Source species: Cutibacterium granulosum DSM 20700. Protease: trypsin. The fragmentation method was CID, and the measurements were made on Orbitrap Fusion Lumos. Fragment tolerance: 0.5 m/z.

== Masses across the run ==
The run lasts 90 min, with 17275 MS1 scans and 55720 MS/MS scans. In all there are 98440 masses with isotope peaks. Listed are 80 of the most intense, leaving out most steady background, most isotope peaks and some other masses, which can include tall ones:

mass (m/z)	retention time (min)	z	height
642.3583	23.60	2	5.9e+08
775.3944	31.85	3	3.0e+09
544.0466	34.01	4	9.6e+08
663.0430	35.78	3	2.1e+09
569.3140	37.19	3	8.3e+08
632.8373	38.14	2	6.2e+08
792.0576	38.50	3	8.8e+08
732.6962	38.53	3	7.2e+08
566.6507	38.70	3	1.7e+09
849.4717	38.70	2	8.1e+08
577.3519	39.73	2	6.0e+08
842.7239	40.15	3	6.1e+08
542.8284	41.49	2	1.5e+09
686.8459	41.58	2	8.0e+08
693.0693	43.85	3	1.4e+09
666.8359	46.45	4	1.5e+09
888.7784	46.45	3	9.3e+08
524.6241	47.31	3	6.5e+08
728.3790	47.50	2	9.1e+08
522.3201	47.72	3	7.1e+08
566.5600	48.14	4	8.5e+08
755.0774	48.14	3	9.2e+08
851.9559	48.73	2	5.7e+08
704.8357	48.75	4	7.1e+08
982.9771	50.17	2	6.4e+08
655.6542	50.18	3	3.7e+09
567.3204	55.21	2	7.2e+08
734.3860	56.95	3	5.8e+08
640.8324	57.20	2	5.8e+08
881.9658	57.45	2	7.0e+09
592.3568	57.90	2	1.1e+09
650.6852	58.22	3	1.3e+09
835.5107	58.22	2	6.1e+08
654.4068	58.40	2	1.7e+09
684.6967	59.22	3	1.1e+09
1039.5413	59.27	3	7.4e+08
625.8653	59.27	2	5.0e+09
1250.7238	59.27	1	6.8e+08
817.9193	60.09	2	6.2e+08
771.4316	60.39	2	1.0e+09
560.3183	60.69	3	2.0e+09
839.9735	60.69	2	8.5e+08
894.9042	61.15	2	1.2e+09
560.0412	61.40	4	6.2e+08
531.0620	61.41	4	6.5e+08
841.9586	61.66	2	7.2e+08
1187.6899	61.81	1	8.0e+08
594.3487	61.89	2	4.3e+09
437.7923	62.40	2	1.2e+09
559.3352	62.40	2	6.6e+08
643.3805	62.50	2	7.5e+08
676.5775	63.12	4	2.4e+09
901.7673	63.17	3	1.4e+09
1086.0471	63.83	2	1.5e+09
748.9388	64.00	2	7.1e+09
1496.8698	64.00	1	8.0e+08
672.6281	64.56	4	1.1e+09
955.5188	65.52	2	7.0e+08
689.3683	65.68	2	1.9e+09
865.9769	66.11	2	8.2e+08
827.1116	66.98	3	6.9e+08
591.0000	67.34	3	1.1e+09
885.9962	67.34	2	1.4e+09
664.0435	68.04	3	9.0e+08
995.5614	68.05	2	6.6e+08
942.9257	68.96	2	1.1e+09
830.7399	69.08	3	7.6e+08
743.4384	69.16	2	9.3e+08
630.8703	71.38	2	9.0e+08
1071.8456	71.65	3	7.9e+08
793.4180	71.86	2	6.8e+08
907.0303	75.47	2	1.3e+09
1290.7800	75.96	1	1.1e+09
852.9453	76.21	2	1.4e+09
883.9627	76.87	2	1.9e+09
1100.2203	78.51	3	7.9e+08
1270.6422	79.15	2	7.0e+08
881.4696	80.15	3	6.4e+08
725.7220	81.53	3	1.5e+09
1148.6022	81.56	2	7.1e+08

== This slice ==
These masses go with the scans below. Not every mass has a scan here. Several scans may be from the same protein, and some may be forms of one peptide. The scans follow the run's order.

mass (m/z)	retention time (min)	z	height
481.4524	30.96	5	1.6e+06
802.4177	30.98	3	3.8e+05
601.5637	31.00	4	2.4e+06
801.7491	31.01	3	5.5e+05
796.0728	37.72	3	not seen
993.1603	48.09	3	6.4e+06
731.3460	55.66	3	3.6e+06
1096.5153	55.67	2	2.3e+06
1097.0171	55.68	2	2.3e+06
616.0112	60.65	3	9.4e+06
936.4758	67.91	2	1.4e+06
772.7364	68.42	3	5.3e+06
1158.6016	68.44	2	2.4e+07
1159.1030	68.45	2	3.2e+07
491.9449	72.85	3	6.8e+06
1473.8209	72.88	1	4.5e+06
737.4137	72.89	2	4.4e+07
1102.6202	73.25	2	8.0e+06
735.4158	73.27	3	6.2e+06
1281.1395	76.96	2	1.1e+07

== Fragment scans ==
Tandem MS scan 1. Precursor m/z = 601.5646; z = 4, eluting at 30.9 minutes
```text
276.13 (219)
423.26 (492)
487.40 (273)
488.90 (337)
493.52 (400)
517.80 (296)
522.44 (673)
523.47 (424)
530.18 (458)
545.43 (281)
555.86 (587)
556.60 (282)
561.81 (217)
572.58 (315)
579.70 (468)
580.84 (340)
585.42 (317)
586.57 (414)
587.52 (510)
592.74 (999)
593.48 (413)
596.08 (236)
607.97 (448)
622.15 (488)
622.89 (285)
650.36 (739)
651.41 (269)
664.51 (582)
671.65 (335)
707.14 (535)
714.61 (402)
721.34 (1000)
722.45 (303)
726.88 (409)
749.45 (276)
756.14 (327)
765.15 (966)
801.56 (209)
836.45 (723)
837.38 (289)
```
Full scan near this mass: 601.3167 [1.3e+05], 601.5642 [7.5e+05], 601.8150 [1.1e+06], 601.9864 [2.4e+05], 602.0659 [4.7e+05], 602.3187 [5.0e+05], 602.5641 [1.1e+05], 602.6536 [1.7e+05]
Candidate: QDGQRPGTVHIAVAHDAQVFTR
Estimated confidence: 99%
Source protein: Competence protein (H641_00956, U1FF85)
What each peak is: 276.13 (y2 +TR), 423.26 (y3 +F), 522.44 (y4 +V), 650.36 (y5 +Q), 721.34 (y6 +A), 836.45 (y7 +D), 487.40 (y8^2 +H), 607.97 (y11^2 +AVA), 664.51 (y12^2 +I), 561.81 (b16^3), 585.42 (b5 or b17^3), 651.41 (y5 iso1), 722.45 (y6 iso1), 837.38 (y7 iso1)

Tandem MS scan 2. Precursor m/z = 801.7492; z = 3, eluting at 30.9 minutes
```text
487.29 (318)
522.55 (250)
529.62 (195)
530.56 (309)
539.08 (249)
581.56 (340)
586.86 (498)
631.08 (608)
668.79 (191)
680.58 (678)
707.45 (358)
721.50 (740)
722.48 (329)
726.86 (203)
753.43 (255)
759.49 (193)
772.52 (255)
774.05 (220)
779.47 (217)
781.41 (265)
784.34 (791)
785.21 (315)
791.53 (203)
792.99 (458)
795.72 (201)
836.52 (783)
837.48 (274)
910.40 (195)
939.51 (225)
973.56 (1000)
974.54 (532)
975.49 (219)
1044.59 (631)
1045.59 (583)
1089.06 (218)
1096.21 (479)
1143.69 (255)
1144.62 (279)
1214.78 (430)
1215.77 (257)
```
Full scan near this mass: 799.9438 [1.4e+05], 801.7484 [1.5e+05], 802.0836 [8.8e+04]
The same neutral mass as scan 1, at another charge and at about the same time. The peaks in common include that scan's y6, y7 and y8^2.
Candidate: QDGQRPGTVHIAVAHDAQVFTR
Estimated confidence: 90%
Source protein: Competence protein (H641_00956, U1FF85)
What each peak is: 721.50 (y6), 836.52 (y7 +D), 973.56 (y8 +H), 487.29 (y8^2), 1044.59 (y9 +A), 1143.69 (y10 +V), 1214.78 (y11 +A), 910.40 (y17^2), 759.49 (y21^3), 939.51 (b9), 539.08 (b10^2 +H), 631.08 (b12^2 +IA), 680.58 (b13^2 +V), 784.34 (b15^2 +AH), 722.48 (y6 iso1), 837.48 (y7 iso1), 974.54 (y8 iso1), 1215.77 (y11 iso1)

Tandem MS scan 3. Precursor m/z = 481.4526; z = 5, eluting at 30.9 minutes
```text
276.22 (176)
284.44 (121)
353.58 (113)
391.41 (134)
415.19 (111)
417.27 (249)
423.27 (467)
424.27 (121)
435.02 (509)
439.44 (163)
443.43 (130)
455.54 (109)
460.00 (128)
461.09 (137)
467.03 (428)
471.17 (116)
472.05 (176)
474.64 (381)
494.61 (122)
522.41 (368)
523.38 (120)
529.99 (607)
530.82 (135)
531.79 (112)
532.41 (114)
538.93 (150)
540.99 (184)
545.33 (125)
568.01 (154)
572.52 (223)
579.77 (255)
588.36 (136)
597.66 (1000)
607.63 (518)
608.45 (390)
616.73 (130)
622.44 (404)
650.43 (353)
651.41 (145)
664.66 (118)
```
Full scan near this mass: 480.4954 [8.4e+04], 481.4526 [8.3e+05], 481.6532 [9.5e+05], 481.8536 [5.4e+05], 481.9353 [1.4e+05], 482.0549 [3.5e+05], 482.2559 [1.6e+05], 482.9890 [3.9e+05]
Same neutral mass as scan 1, at another charge and at about the same time. Shared peaks include that scan's y2, y3, y4, y5 and y12^2.
Candidate: QDGQRPGTVHIAVAHDAQVFTR
Estimated confidence: 90%
Source protein: Competence protein (H641_00956, U1FF85)
What each peak is: 276.22 (y2 +TR), 423.27 (y3 +F), 522.41 (y4 +V), 650.43 (y5 +Q), 572.52 (y10^2), 664.66 (y12^2 +IA), 538.93 (b10^2), 424.27 (y3 iso1), 523.38 (y4 iso1), 651.41 (y5 iso1)

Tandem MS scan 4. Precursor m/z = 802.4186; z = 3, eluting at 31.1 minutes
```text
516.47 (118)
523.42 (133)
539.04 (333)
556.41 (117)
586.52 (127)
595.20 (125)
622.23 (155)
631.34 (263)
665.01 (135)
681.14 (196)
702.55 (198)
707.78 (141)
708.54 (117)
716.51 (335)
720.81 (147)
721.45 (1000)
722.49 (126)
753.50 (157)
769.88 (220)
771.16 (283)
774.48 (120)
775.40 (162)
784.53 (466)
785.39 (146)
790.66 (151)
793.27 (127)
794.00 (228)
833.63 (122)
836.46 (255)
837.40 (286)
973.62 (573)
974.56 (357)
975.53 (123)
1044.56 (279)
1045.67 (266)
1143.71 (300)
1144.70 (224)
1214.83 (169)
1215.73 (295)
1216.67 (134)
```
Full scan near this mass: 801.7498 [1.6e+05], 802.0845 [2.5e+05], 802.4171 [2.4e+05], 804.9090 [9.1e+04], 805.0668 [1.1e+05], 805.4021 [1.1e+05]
Candidate: QDGQRPGTVHIAVAHDAQVFTR isolated at M+2
Estimated confidence: 85%
Source protein: Competence protein (H641_00956, U1FF85)
What each peak is: 721.45 (y6), 836.46 (y7 +D), 973.62 (y8 +H), 1044.56 (y9 +A), 1143.71 (y10 +V), 1214.83 (y11 +A), 539.04 (b10^2), 784.53 (b15^2), 586.52 (b11-H2O^2), 722.49 (y6 iso1), 974.56 (y8 iso1), 1144.70 (y10 iso1)

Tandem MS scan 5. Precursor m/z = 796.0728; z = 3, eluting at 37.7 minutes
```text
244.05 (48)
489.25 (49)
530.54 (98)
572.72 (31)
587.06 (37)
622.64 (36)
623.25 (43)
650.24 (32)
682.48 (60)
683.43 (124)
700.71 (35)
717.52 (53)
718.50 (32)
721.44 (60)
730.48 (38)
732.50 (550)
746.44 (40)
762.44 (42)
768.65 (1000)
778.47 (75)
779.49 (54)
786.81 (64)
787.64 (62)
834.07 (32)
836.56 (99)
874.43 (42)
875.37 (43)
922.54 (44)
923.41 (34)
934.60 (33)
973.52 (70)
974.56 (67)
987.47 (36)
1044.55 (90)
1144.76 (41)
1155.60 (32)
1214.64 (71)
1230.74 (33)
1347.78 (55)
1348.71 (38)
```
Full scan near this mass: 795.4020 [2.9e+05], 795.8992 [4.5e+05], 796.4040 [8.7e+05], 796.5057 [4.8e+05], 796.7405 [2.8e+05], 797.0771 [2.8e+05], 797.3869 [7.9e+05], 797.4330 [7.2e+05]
Compared with scan 2, this peptide measures about 17.03 Da lighter. Recurring here: scan 2's y6, y7, y8, y9 and y11. Shifted by that mass, divided by the ion's charge: scan 2's b9 to 922.54, b10^2 to 530.54.
Candidate: (pyro)-QDGQRPGTVHIAVAHDAQVFTR
Estimated confidence: 90%
Source protein: Competence protein (H641_00956, U1FF85)
What each peak is: 721.44 (y6), 836.56 (y7 +D), 973.52 (y8 +H), 1044.55 (y9 +A), 1214.64 (y11 +AV), 922.54 (b9), 530.54 (b10^2 +H), 587.06 (b11^2 +I), 1155.60 (b11-NH3)

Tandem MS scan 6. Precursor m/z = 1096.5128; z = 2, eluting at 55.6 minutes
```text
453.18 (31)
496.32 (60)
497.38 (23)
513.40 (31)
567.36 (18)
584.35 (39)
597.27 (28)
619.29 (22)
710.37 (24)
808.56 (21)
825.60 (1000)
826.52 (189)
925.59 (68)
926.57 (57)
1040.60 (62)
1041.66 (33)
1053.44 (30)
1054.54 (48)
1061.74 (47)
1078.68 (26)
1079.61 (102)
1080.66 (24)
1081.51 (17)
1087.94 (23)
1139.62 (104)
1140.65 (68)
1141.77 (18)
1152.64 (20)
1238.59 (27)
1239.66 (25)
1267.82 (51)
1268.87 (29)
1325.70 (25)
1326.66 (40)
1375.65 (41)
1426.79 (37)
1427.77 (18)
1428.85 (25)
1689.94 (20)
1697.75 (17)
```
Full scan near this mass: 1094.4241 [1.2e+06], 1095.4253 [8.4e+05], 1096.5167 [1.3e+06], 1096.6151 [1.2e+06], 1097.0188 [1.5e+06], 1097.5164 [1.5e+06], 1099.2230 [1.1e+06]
Candidate: MKEDDFTSVVDTNLTGTYR
Estimated confidence: 99%
Source protein: 3-oxoacyl-ACP reductase (H641_00312, U1GK52)
What each peak is: 496.32 (y4), 597.27 (y5 +T), 710.37 (y6 +L), 925.59 (y8 +TN), 1040.60 (y9 +D), 1139.62 (y10 +V), 1238.59 (y11 +V), 1325.70 (y12 +S), 1426.79 (y13 +T), 619.29 (b5), 1053.44 (b9), 1152.64 (b10 +V), 1267.82 (b11 +D), 497.38 (y4 iso1), 1041.66 (y9 iso1), 1140.65 (y10 iso1), 1268.87 (b11 iso1), 1427.77 (y13 iso1)

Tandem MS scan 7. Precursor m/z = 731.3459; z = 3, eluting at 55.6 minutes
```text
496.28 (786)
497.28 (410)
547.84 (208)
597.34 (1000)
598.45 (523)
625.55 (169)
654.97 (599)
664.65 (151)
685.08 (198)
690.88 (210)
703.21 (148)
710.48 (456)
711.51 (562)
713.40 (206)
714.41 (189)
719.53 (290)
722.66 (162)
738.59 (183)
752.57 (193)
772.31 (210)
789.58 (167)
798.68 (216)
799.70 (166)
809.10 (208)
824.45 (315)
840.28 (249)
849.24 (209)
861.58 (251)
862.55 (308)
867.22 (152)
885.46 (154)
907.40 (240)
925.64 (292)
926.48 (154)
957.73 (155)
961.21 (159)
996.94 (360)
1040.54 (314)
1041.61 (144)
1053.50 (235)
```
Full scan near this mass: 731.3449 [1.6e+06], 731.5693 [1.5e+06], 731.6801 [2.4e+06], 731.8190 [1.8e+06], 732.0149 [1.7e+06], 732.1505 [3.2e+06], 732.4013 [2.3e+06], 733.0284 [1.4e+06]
The same neutral mass as scan 6, at another charge and at about the same time. Shared peaks include scan 6's b9, y4, y5, y6, y8 and y9.
Candidate: MKEDDFTSVVDTNLTGTYR
Estimated confidence: 99%
Source protein: 3-oxoacyl-ACP reductase (H641_00312, U1GK52)
What each peak is: 496.28 (y4), 597.34 (y5 +T), 710.48 (y6 +L), 824.45 (y7 +N), 925.64 (y8 +T), 1040.54 (y9 +D), 1053.50 (b9), 685.08 (b12^2 +VDT), 798.68 (b14^2 +NL), 625.55 (b11-H2O^2), 789.58 (b14-H2O^2), 598.45 (y5 iso1), 1041.61 (y9 iso1)

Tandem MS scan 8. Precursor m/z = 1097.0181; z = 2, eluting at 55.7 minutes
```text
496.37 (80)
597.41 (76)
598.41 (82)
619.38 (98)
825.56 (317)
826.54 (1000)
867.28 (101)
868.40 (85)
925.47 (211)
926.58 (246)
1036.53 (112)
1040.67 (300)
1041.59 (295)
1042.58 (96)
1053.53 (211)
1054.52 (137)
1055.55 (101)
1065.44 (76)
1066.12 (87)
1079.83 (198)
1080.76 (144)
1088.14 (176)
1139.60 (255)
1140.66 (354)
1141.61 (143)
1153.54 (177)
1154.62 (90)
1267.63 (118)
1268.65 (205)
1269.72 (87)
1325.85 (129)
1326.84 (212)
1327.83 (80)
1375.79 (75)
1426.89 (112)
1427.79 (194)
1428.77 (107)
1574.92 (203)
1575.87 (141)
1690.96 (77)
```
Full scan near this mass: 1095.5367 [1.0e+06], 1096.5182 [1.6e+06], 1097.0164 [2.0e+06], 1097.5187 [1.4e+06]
Candidate: MKEDDFTSVVDTNLTGTYR isolated at M+1
Estimated confidence: 85%
Source protein: 3-oxoacyl-ACP reductase (H641_00312, U1GK52)
What each peak is: 496.37 (y4), 597.41 (y5 +T), 925.47 (y8 +TNL), 1040.67 (y9 +D), 1139.60 (y10 +V), 1325.85 (y12 +SV), 1426.89 (y13 +T), 619.38 (b5), 867.28 (b7 +FT), 1053.53 (b9 +SV), 1267.63 (b11 +VD), 1036.53 (b9-NH3), 926.58 (a8), 1054.52 (b9 iso1)

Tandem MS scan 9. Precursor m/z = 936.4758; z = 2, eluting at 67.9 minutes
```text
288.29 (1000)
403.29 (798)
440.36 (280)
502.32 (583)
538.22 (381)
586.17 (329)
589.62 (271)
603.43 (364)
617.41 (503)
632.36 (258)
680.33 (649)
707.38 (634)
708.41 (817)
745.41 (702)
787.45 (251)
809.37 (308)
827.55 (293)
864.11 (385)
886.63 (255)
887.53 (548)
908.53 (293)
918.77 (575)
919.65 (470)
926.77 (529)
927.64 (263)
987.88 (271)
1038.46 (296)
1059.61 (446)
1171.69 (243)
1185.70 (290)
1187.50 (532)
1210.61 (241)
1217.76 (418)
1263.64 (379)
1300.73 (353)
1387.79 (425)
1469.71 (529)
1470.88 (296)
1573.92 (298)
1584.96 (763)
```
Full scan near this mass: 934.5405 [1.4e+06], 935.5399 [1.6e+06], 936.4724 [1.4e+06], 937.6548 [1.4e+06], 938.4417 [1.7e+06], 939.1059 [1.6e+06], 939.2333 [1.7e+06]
Candidate: none found

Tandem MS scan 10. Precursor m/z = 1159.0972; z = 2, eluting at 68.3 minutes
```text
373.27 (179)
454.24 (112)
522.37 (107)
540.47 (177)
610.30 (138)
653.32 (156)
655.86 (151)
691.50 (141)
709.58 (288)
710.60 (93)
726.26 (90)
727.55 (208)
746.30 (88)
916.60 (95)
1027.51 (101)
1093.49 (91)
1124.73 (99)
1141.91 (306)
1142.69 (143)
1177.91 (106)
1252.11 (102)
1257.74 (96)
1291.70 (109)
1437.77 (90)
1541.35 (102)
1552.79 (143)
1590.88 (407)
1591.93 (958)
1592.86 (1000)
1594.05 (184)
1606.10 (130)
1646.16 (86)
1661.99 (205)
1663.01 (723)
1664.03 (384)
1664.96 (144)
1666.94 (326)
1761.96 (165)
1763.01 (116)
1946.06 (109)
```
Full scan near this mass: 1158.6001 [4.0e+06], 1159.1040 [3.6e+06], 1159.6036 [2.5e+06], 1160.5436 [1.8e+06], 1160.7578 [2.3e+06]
Candidate: GVTANLVAPGFIN(deam)TDMTAGLPEK
Estimated confidence: 60%
Could also be: GVTAN(deam)LVAPGFINTDMTAGLPEK (prob. 5%)
The site of the modification is ambiguous.
Source protein: 3-oxoacyl-ACP reductase (H641_00312, U1GK52), if the peptide is right
What each peak is for the leading candidate: 373.27 (y3 +PEK), 1177.91 (y11), 1437.77 (y13 +FI), 1591.93 (y15 +PG), 1663.01 (y16 +A), 1761.96 (y17 +V), 726.26 (b8), 1027.51 (b11 +PGF), 709.58 (b8-NH3), 710.60 (b8-NH3 iso1), 1592.86 (y15 iso1), 1664.03 (y16 iso1), 1763.01 (y17 iso1)

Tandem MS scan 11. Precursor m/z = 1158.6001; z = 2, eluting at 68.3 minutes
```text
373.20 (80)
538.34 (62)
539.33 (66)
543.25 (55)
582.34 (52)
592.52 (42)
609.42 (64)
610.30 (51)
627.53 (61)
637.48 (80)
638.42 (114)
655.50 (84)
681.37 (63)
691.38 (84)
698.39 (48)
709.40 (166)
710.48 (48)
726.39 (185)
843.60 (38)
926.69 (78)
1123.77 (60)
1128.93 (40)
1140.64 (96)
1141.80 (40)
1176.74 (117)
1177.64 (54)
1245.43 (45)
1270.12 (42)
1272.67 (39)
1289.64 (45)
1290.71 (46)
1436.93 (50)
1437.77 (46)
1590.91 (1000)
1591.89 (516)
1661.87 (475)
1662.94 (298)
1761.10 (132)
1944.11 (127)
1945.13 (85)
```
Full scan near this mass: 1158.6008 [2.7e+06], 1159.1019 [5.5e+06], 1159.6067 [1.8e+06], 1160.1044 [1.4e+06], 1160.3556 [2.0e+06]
Candidate: GVTANLVAPGFINTDMTAGLPEK
Estimated confidence: 90%
Source protein: 3-oxoacyl-ACP reductase (H641_00312, U1GK52)
What each peak is: 373.20 (y3 +PEK), 543.25 (y5 +GL), 1176.74 (y11), 1289.64 (y12 +I), 1436.93 (y13 +F), 1590.91 (y15 +PG), 1661.87 (y16 +A), 1761.10 (y17 +V), 655.50 (b7), 726.39 (b8 +A), 1140.64 (b12), 1944.11 (b20), 1272.67 (y12-NH3), 538.34 (b6-H2O), 539.33 (b6-NH3), 637.48 (b7-H2O), 638.42 (b7-NH3), 709.40 (b8-NH3), 1123.77 (b12-NH3), 627.53 (a7), 710.48 (b8-NH3 iso1), 1141.80 (b12 iso1), 1177.64 (y11 iso1), 1437.77 (y13 iso1), 1591.89 (y15 iso1), 1662.94 (y16 iso1), 1945.13 (b20 iso1)

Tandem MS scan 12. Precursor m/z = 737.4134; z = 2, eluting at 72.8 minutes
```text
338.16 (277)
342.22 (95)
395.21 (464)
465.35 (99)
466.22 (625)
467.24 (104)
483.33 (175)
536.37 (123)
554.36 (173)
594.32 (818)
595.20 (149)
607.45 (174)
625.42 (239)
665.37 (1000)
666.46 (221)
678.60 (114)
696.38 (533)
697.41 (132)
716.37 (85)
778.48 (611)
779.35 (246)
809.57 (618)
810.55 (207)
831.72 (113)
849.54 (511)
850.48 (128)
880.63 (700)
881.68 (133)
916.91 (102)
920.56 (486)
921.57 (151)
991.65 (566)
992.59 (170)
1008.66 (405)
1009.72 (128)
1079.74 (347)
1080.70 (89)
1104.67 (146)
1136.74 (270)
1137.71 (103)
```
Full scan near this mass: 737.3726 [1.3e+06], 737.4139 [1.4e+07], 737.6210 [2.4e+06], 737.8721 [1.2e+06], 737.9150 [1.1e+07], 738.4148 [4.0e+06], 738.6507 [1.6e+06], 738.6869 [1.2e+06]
Candidate: GIGAAIAAALAQAGYR
Estimated confidence: 99%
Source protein: 3-oxoacyl-ACP reductase (H641_00312, U1GK52)
What each peak is: 338.16 (y2 +YR), 395.21 (y3 +G), 466.22 (y4 +A), 594.32 (y5 +Q), 665.37 (y6 +A), 778.48 (y7 +L), 849.54 (y8 +A), 920.56 (y9 +A), 991.65 (y10 +A), 1104.67 (y11 +I), 483.33 (b6), 554.36 (b7 +A), 625.42 (b8 +A), 696.38 (b9 +A), 809.57 (b10 +L), 880.63 (b11 +A), 1008.66 (b12 +Q), 1079.74 (b13 +A), 1136.74 (b14 +G), 465.35 (b6-H2O), 536.37 (b7-H2O), 607.45 (b8-H2O), 342.22 (a5), 467.24 (y4 iso1), 595.20 (y5 iso1), 666.46 (y6 iso1), 697.41 (b9 iso1), 779.35 (y7 iso1), 810.55 (b10 iso1), 850.48 (y8 iso1), 881.68 (b11 iso1), 921.57 (y9 iso1), 992.59 (y10 iso1), 1009.72 (b12 iso1), 1080.70 (b13 iso1), 1137.71 (b14 iso1)

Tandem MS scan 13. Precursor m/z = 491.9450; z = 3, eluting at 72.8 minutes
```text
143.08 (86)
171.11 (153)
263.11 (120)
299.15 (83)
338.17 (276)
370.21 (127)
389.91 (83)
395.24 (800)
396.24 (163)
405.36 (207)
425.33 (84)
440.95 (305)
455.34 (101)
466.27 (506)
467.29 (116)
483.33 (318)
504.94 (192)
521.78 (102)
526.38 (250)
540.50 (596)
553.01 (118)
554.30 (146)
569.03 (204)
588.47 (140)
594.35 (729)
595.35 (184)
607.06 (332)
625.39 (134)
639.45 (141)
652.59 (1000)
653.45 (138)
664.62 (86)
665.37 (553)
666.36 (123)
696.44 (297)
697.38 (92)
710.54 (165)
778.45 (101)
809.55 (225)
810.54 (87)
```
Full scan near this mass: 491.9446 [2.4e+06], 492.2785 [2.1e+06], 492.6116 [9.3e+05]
The same neutral mass as scan 12, in a different charge state and at about the same time. Shared peaks include scan 12's b9, b10, y2, y3, y4, y5, y6 and y7.
Candidate: GIGAAIAAALAQAGYR
Estimated confidence: 99%
Source protein: 3-oxoacyl-ACP reductase (H641_00312, U1GK52)
What each peak is: 338.17 (y2 +YR), 395.24 (y3 +G), 466.27 (y4 +A), 594.35 (y5 +Q), 665.37 (y6 +A), 778.45 (y7 +L), 389.91 (y7^2), 425.33 (y8^2 +A), 553.01 (y11^2 +IAA), 588.47 (y12^2 +A), 652.59 (y14^2 +GA), 171.11 (b2 +GI), 299.15 (b4 +GA), 370.21 (b5 +A), 483.33 (b6 +I), 554.30 (b7 +A), 625.39 (b8 +A), 696.44 (b9 +A), 809.55 (b10 +L), 405.36 (b10^2), 440.95 (b11^2 +A), 504.94 (b12^2 +Q), 540.50 (b13^2 +A), 569.03 (b14^2 +G), 143.08 (a2), 455.34 (a6), 526.38 (a7), 396.24 (y3 iso1), 467.29 (y4 iso1), 595.35 (y5 iso1), 666.36 (y6 iso1), 697.38 (b9 iso1), 810.54 (b10 iso1)

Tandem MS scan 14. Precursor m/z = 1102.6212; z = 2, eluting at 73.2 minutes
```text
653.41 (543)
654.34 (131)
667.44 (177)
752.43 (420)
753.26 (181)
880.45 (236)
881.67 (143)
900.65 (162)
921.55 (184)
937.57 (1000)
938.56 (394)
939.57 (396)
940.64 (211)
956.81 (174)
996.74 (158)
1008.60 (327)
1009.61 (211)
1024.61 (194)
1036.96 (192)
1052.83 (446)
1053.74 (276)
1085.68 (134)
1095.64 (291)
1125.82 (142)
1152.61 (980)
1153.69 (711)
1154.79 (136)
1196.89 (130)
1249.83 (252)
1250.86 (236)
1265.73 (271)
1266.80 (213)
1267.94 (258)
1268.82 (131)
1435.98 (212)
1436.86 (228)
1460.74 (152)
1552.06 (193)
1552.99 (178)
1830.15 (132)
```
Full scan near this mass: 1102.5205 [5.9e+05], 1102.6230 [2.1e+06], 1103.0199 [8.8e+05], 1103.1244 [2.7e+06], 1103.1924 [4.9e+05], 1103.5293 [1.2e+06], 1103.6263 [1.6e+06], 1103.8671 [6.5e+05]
Candidate: IVAISSVVGLLGSAGQVNYAASK
Estimated confidence: 90%
Source protein: 3-oxoacyl-ACP reductase (H641_00312, U1GK52)
What each peak is: 653.41 (y6), 752.43 (y7 +V), 880.45 (y8 +Q), 937.57 (y9 +G), 1008.60 (y10 +A), 1095.64 (y11 +S), 1152.61 (y12 +G), 1265.73 (y13 +L), 996.74 (y21^2), 939.57 (b10), 1052.83 (b11 +L), 1196.89 (b13 +GS), 1267.94 (b14 +A), 1552.06 (b17 +GQV), 921.55 (b10-H2O), 1249.83 (b14-H2O), 1435.98 (y15 or b16-NH3), 654.34 (y6 iso1), 753.26 (y7 iso1), 938.56 (y9 iso1), 940.64 (b10 iso1), 1009.61 (y10 iso1), 1053.74 (b11 iso1), 1153.69 (y12 iso1), 1250.86 (b14-H2O iso1), 1266.80 (y13 iso1), 1268.82 (b14 iso1), 1552.99 (b17 iso1)

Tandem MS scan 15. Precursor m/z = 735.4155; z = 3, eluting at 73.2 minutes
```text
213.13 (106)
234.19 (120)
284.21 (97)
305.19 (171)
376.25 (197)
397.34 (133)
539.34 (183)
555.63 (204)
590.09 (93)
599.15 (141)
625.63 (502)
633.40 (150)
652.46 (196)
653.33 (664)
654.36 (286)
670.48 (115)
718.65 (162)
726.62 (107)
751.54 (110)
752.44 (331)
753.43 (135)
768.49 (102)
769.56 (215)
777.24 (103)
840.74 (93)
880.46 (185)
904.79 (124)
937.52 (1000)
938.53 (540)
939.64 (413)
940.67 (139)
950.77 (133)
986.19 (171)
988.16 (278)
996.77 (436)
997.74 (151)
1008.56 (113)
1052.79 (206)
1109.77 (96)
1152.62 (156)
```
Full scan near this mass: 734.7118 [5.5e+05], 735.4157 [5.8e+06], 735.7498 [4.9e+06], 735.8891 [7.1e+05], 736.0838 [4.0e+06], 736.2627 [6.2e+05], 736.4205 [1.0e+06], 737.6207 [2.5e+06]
The same neutral mass as scan 14, at another charge and at about the same time. Recurring here: that scan's b11, y6, y7, y8, y9, y10, y12 and y21^2.
Candidate: IVAISSVVGLLGSAGQVNYAASK
Estimated confidence: 99%
Source protein: 3-oxoacyl-ACP reductase (H641_00312, U1GK52)
What each peak is: 234.19 (y2 +SK), 305.19 (y3 +A), 376.25 (y4 +A), 539.34 (y5 +Y), 653.33 (y6 +N), 752.44 (y7 +V), 880.46 (y8 +Q), 937.52 (y9 +G), 1008.56 (y10 +A), 1152.62 (y12 +GS), 633.40 (y13^2 +L), 718.65 (y15^2 +GL), 904.79 (y19^2), 996.77 (y21^2 +AI), 213.13 (b2 +IV), 284.21 (b3 +A), 397.34 (b4 +I), 670.48 (b7 +SSV), 769.56 (b8 +V), 1052.79 (b11 +GLL), 1109.77 (b12 +G), 555.63 (b12^2), 599.15 (b13^2 +S), 950.77 (b20^2), 986.19 (b21^2 +A), 652.46 (b7-H2O), 751.54 (b8-H2O), 590.09 (b13-H2O^2), 625.63 (b14-H2O^2), 654.36 (y6 iso1), 753.43 (y7 iso1), 938.53 (y9 iso1)

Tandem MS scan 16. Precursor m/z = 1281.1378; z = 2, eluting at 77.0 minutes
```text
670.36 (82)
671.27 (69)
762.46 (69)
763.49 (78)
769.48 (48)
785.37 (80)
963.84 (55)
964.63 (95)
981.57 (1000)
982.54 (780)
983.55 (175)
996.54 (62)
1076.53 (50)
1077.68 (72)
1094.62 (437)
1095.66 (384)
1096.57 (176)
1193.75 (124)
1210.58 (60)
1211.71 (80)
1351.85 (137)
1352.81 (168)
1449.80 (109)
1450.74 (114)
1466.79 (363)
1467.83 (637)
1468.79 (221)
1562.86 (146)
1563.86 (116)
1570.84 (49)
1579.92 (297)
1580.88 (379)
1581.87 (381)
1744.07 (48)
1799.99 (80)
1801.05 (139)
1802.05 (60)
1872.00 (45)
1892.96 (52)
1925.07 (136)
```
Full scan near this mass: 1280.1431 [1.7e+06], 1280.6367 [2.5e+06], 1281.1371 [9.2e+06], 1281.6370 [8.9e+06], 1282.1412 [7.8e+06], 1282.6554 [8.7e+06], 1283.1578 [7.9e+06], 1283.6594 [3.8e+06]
Candidate: FLVSDEAGYIN(deam)GTVLPVDGGLVMGH
Estimated confidence: 90%
Source protein: 3-oxoacyl-ACP reductase (H641_00312, U1GK52)
What each peak is: 670.36 (y7), 785.37 (y8 +D), 981.57 (y10 +PV), 1094.62 (y11 +L), 1193.75 (y12 +V), 1351.85 (y14 +GT), 1466.79 (y15 +N(deam)), 1579.92 (y16 +I), 1799.99 (y18 +GY), 762.46 (b7), 1210.58 (b11), 1467.83 (b14 +GTV), 1580.88 (b15 +L), 1076.53 (y11-H2O), 1077.68 (b10-H2O), 1450.74 (b14-NH3), 964.63 (b9-H2O or y10-NH3), 1449.80 (b14-H2O or y15-NH3), 1562.86 (b15-H2O or y16-NH3), 1468.79 (b14 iso1), 1581.87 (b15 iso1)

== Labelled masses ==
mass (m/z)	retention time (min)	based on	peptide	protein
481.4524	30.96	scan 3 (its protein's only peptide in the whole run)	QDGQRPGTVHIAVAHDAQVFTR	Competence protein (U1FF85) (rests on one peptide)
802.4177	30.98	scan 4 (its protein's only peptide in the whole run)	QDGQRPGTVHIAVAHDAQVFTR isolated at M+2	Competence protein (U1FF85) (rests on one peptide)
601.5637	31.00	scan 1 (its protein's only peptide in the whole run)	QDGQRPGTVHIAVAHDAQVFTR	Competence protein (U1FF85) (rests on one peptide)
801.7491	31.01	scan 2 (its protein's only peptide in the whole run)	QDGQRPGTVHIAVAHDAQVFTR	Competence protein (U1FF85) (rests on one peptide)
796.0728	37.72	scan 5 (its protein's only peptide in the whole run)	(pyro)-QDGQRPGTVHIAVAHDAQVFTR	Competence protein (U1FF85) (rests on one peptide)
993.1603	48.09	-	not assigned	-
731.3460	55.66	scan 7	MKEDDFTSVVDTNLTGTYR	3-oxoacyl-ACP reductase (U1GK52)
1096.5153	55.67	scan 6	MKEDDFTSVVDTNLTGTYR	3-oxoacyl-ACP reductase (U1GK52)
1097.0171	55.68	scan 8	MKEDDFTSVVDTNLTGTYR isolated at M+1	3-oxoacyl-ACP reductase (U1GK52)
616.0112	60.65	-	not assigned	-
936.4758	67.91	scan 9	not assigned	-
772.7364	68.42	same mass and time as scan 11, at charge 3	GVTANLVAPGFINTDMTAGLPEK	3-oxoacyl-ACP reductase (U1GK52)
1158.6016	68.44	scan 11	GVTANLVAPGFINTDMTAGLPEK	3-oxoacyl-ACP reductase (U1GK52)
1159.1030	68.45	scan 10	GVTANLVAPGFIN(deam)TDMTAGLPEK (uncertain)	3-oxoacyl-ACP reductase (U1GK52), if the peptide is right
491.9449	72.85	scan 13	GIGAAIAAALAQAGYR	3-oxoacyl-ACP reductase (U1GK52)
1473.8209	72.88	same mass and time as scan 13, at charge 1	GIGAAIAAALAQAGYR	3-oxoacyl-ACP reductase (U1GK52)
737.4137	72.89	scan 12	GIGAAIAAALAQAGYR	3-oxoacyl-ACP reductase (U1GK52)
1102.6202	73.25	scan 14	IVAISSVVGLLGSAGQVNYAASK	3-oxoacyl-ACP reductase (U1GK52)
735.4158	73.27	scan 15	IVAISSVVGLLGSAGQVNYAASK	3-oxoacyl-ACP reductase (U1GK52)
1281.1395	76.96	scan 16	FLVSDEAGYIN(deam)GTVLPVDGGLVMGH	3-oxoacyl-ACP reductase (U1GK52)

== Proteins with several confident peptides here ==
- Scans 6, 7, 8, 11, 12, 13, 14, 15 and 16: 5 peptides of 3-oxoacyl-ACP reductase (H641_00312, U1GK52). These scans cover residues 20-35, 94-112, 129-151, 169-191 and 217-241 of its 241 residues. Scan 10 may belong here too.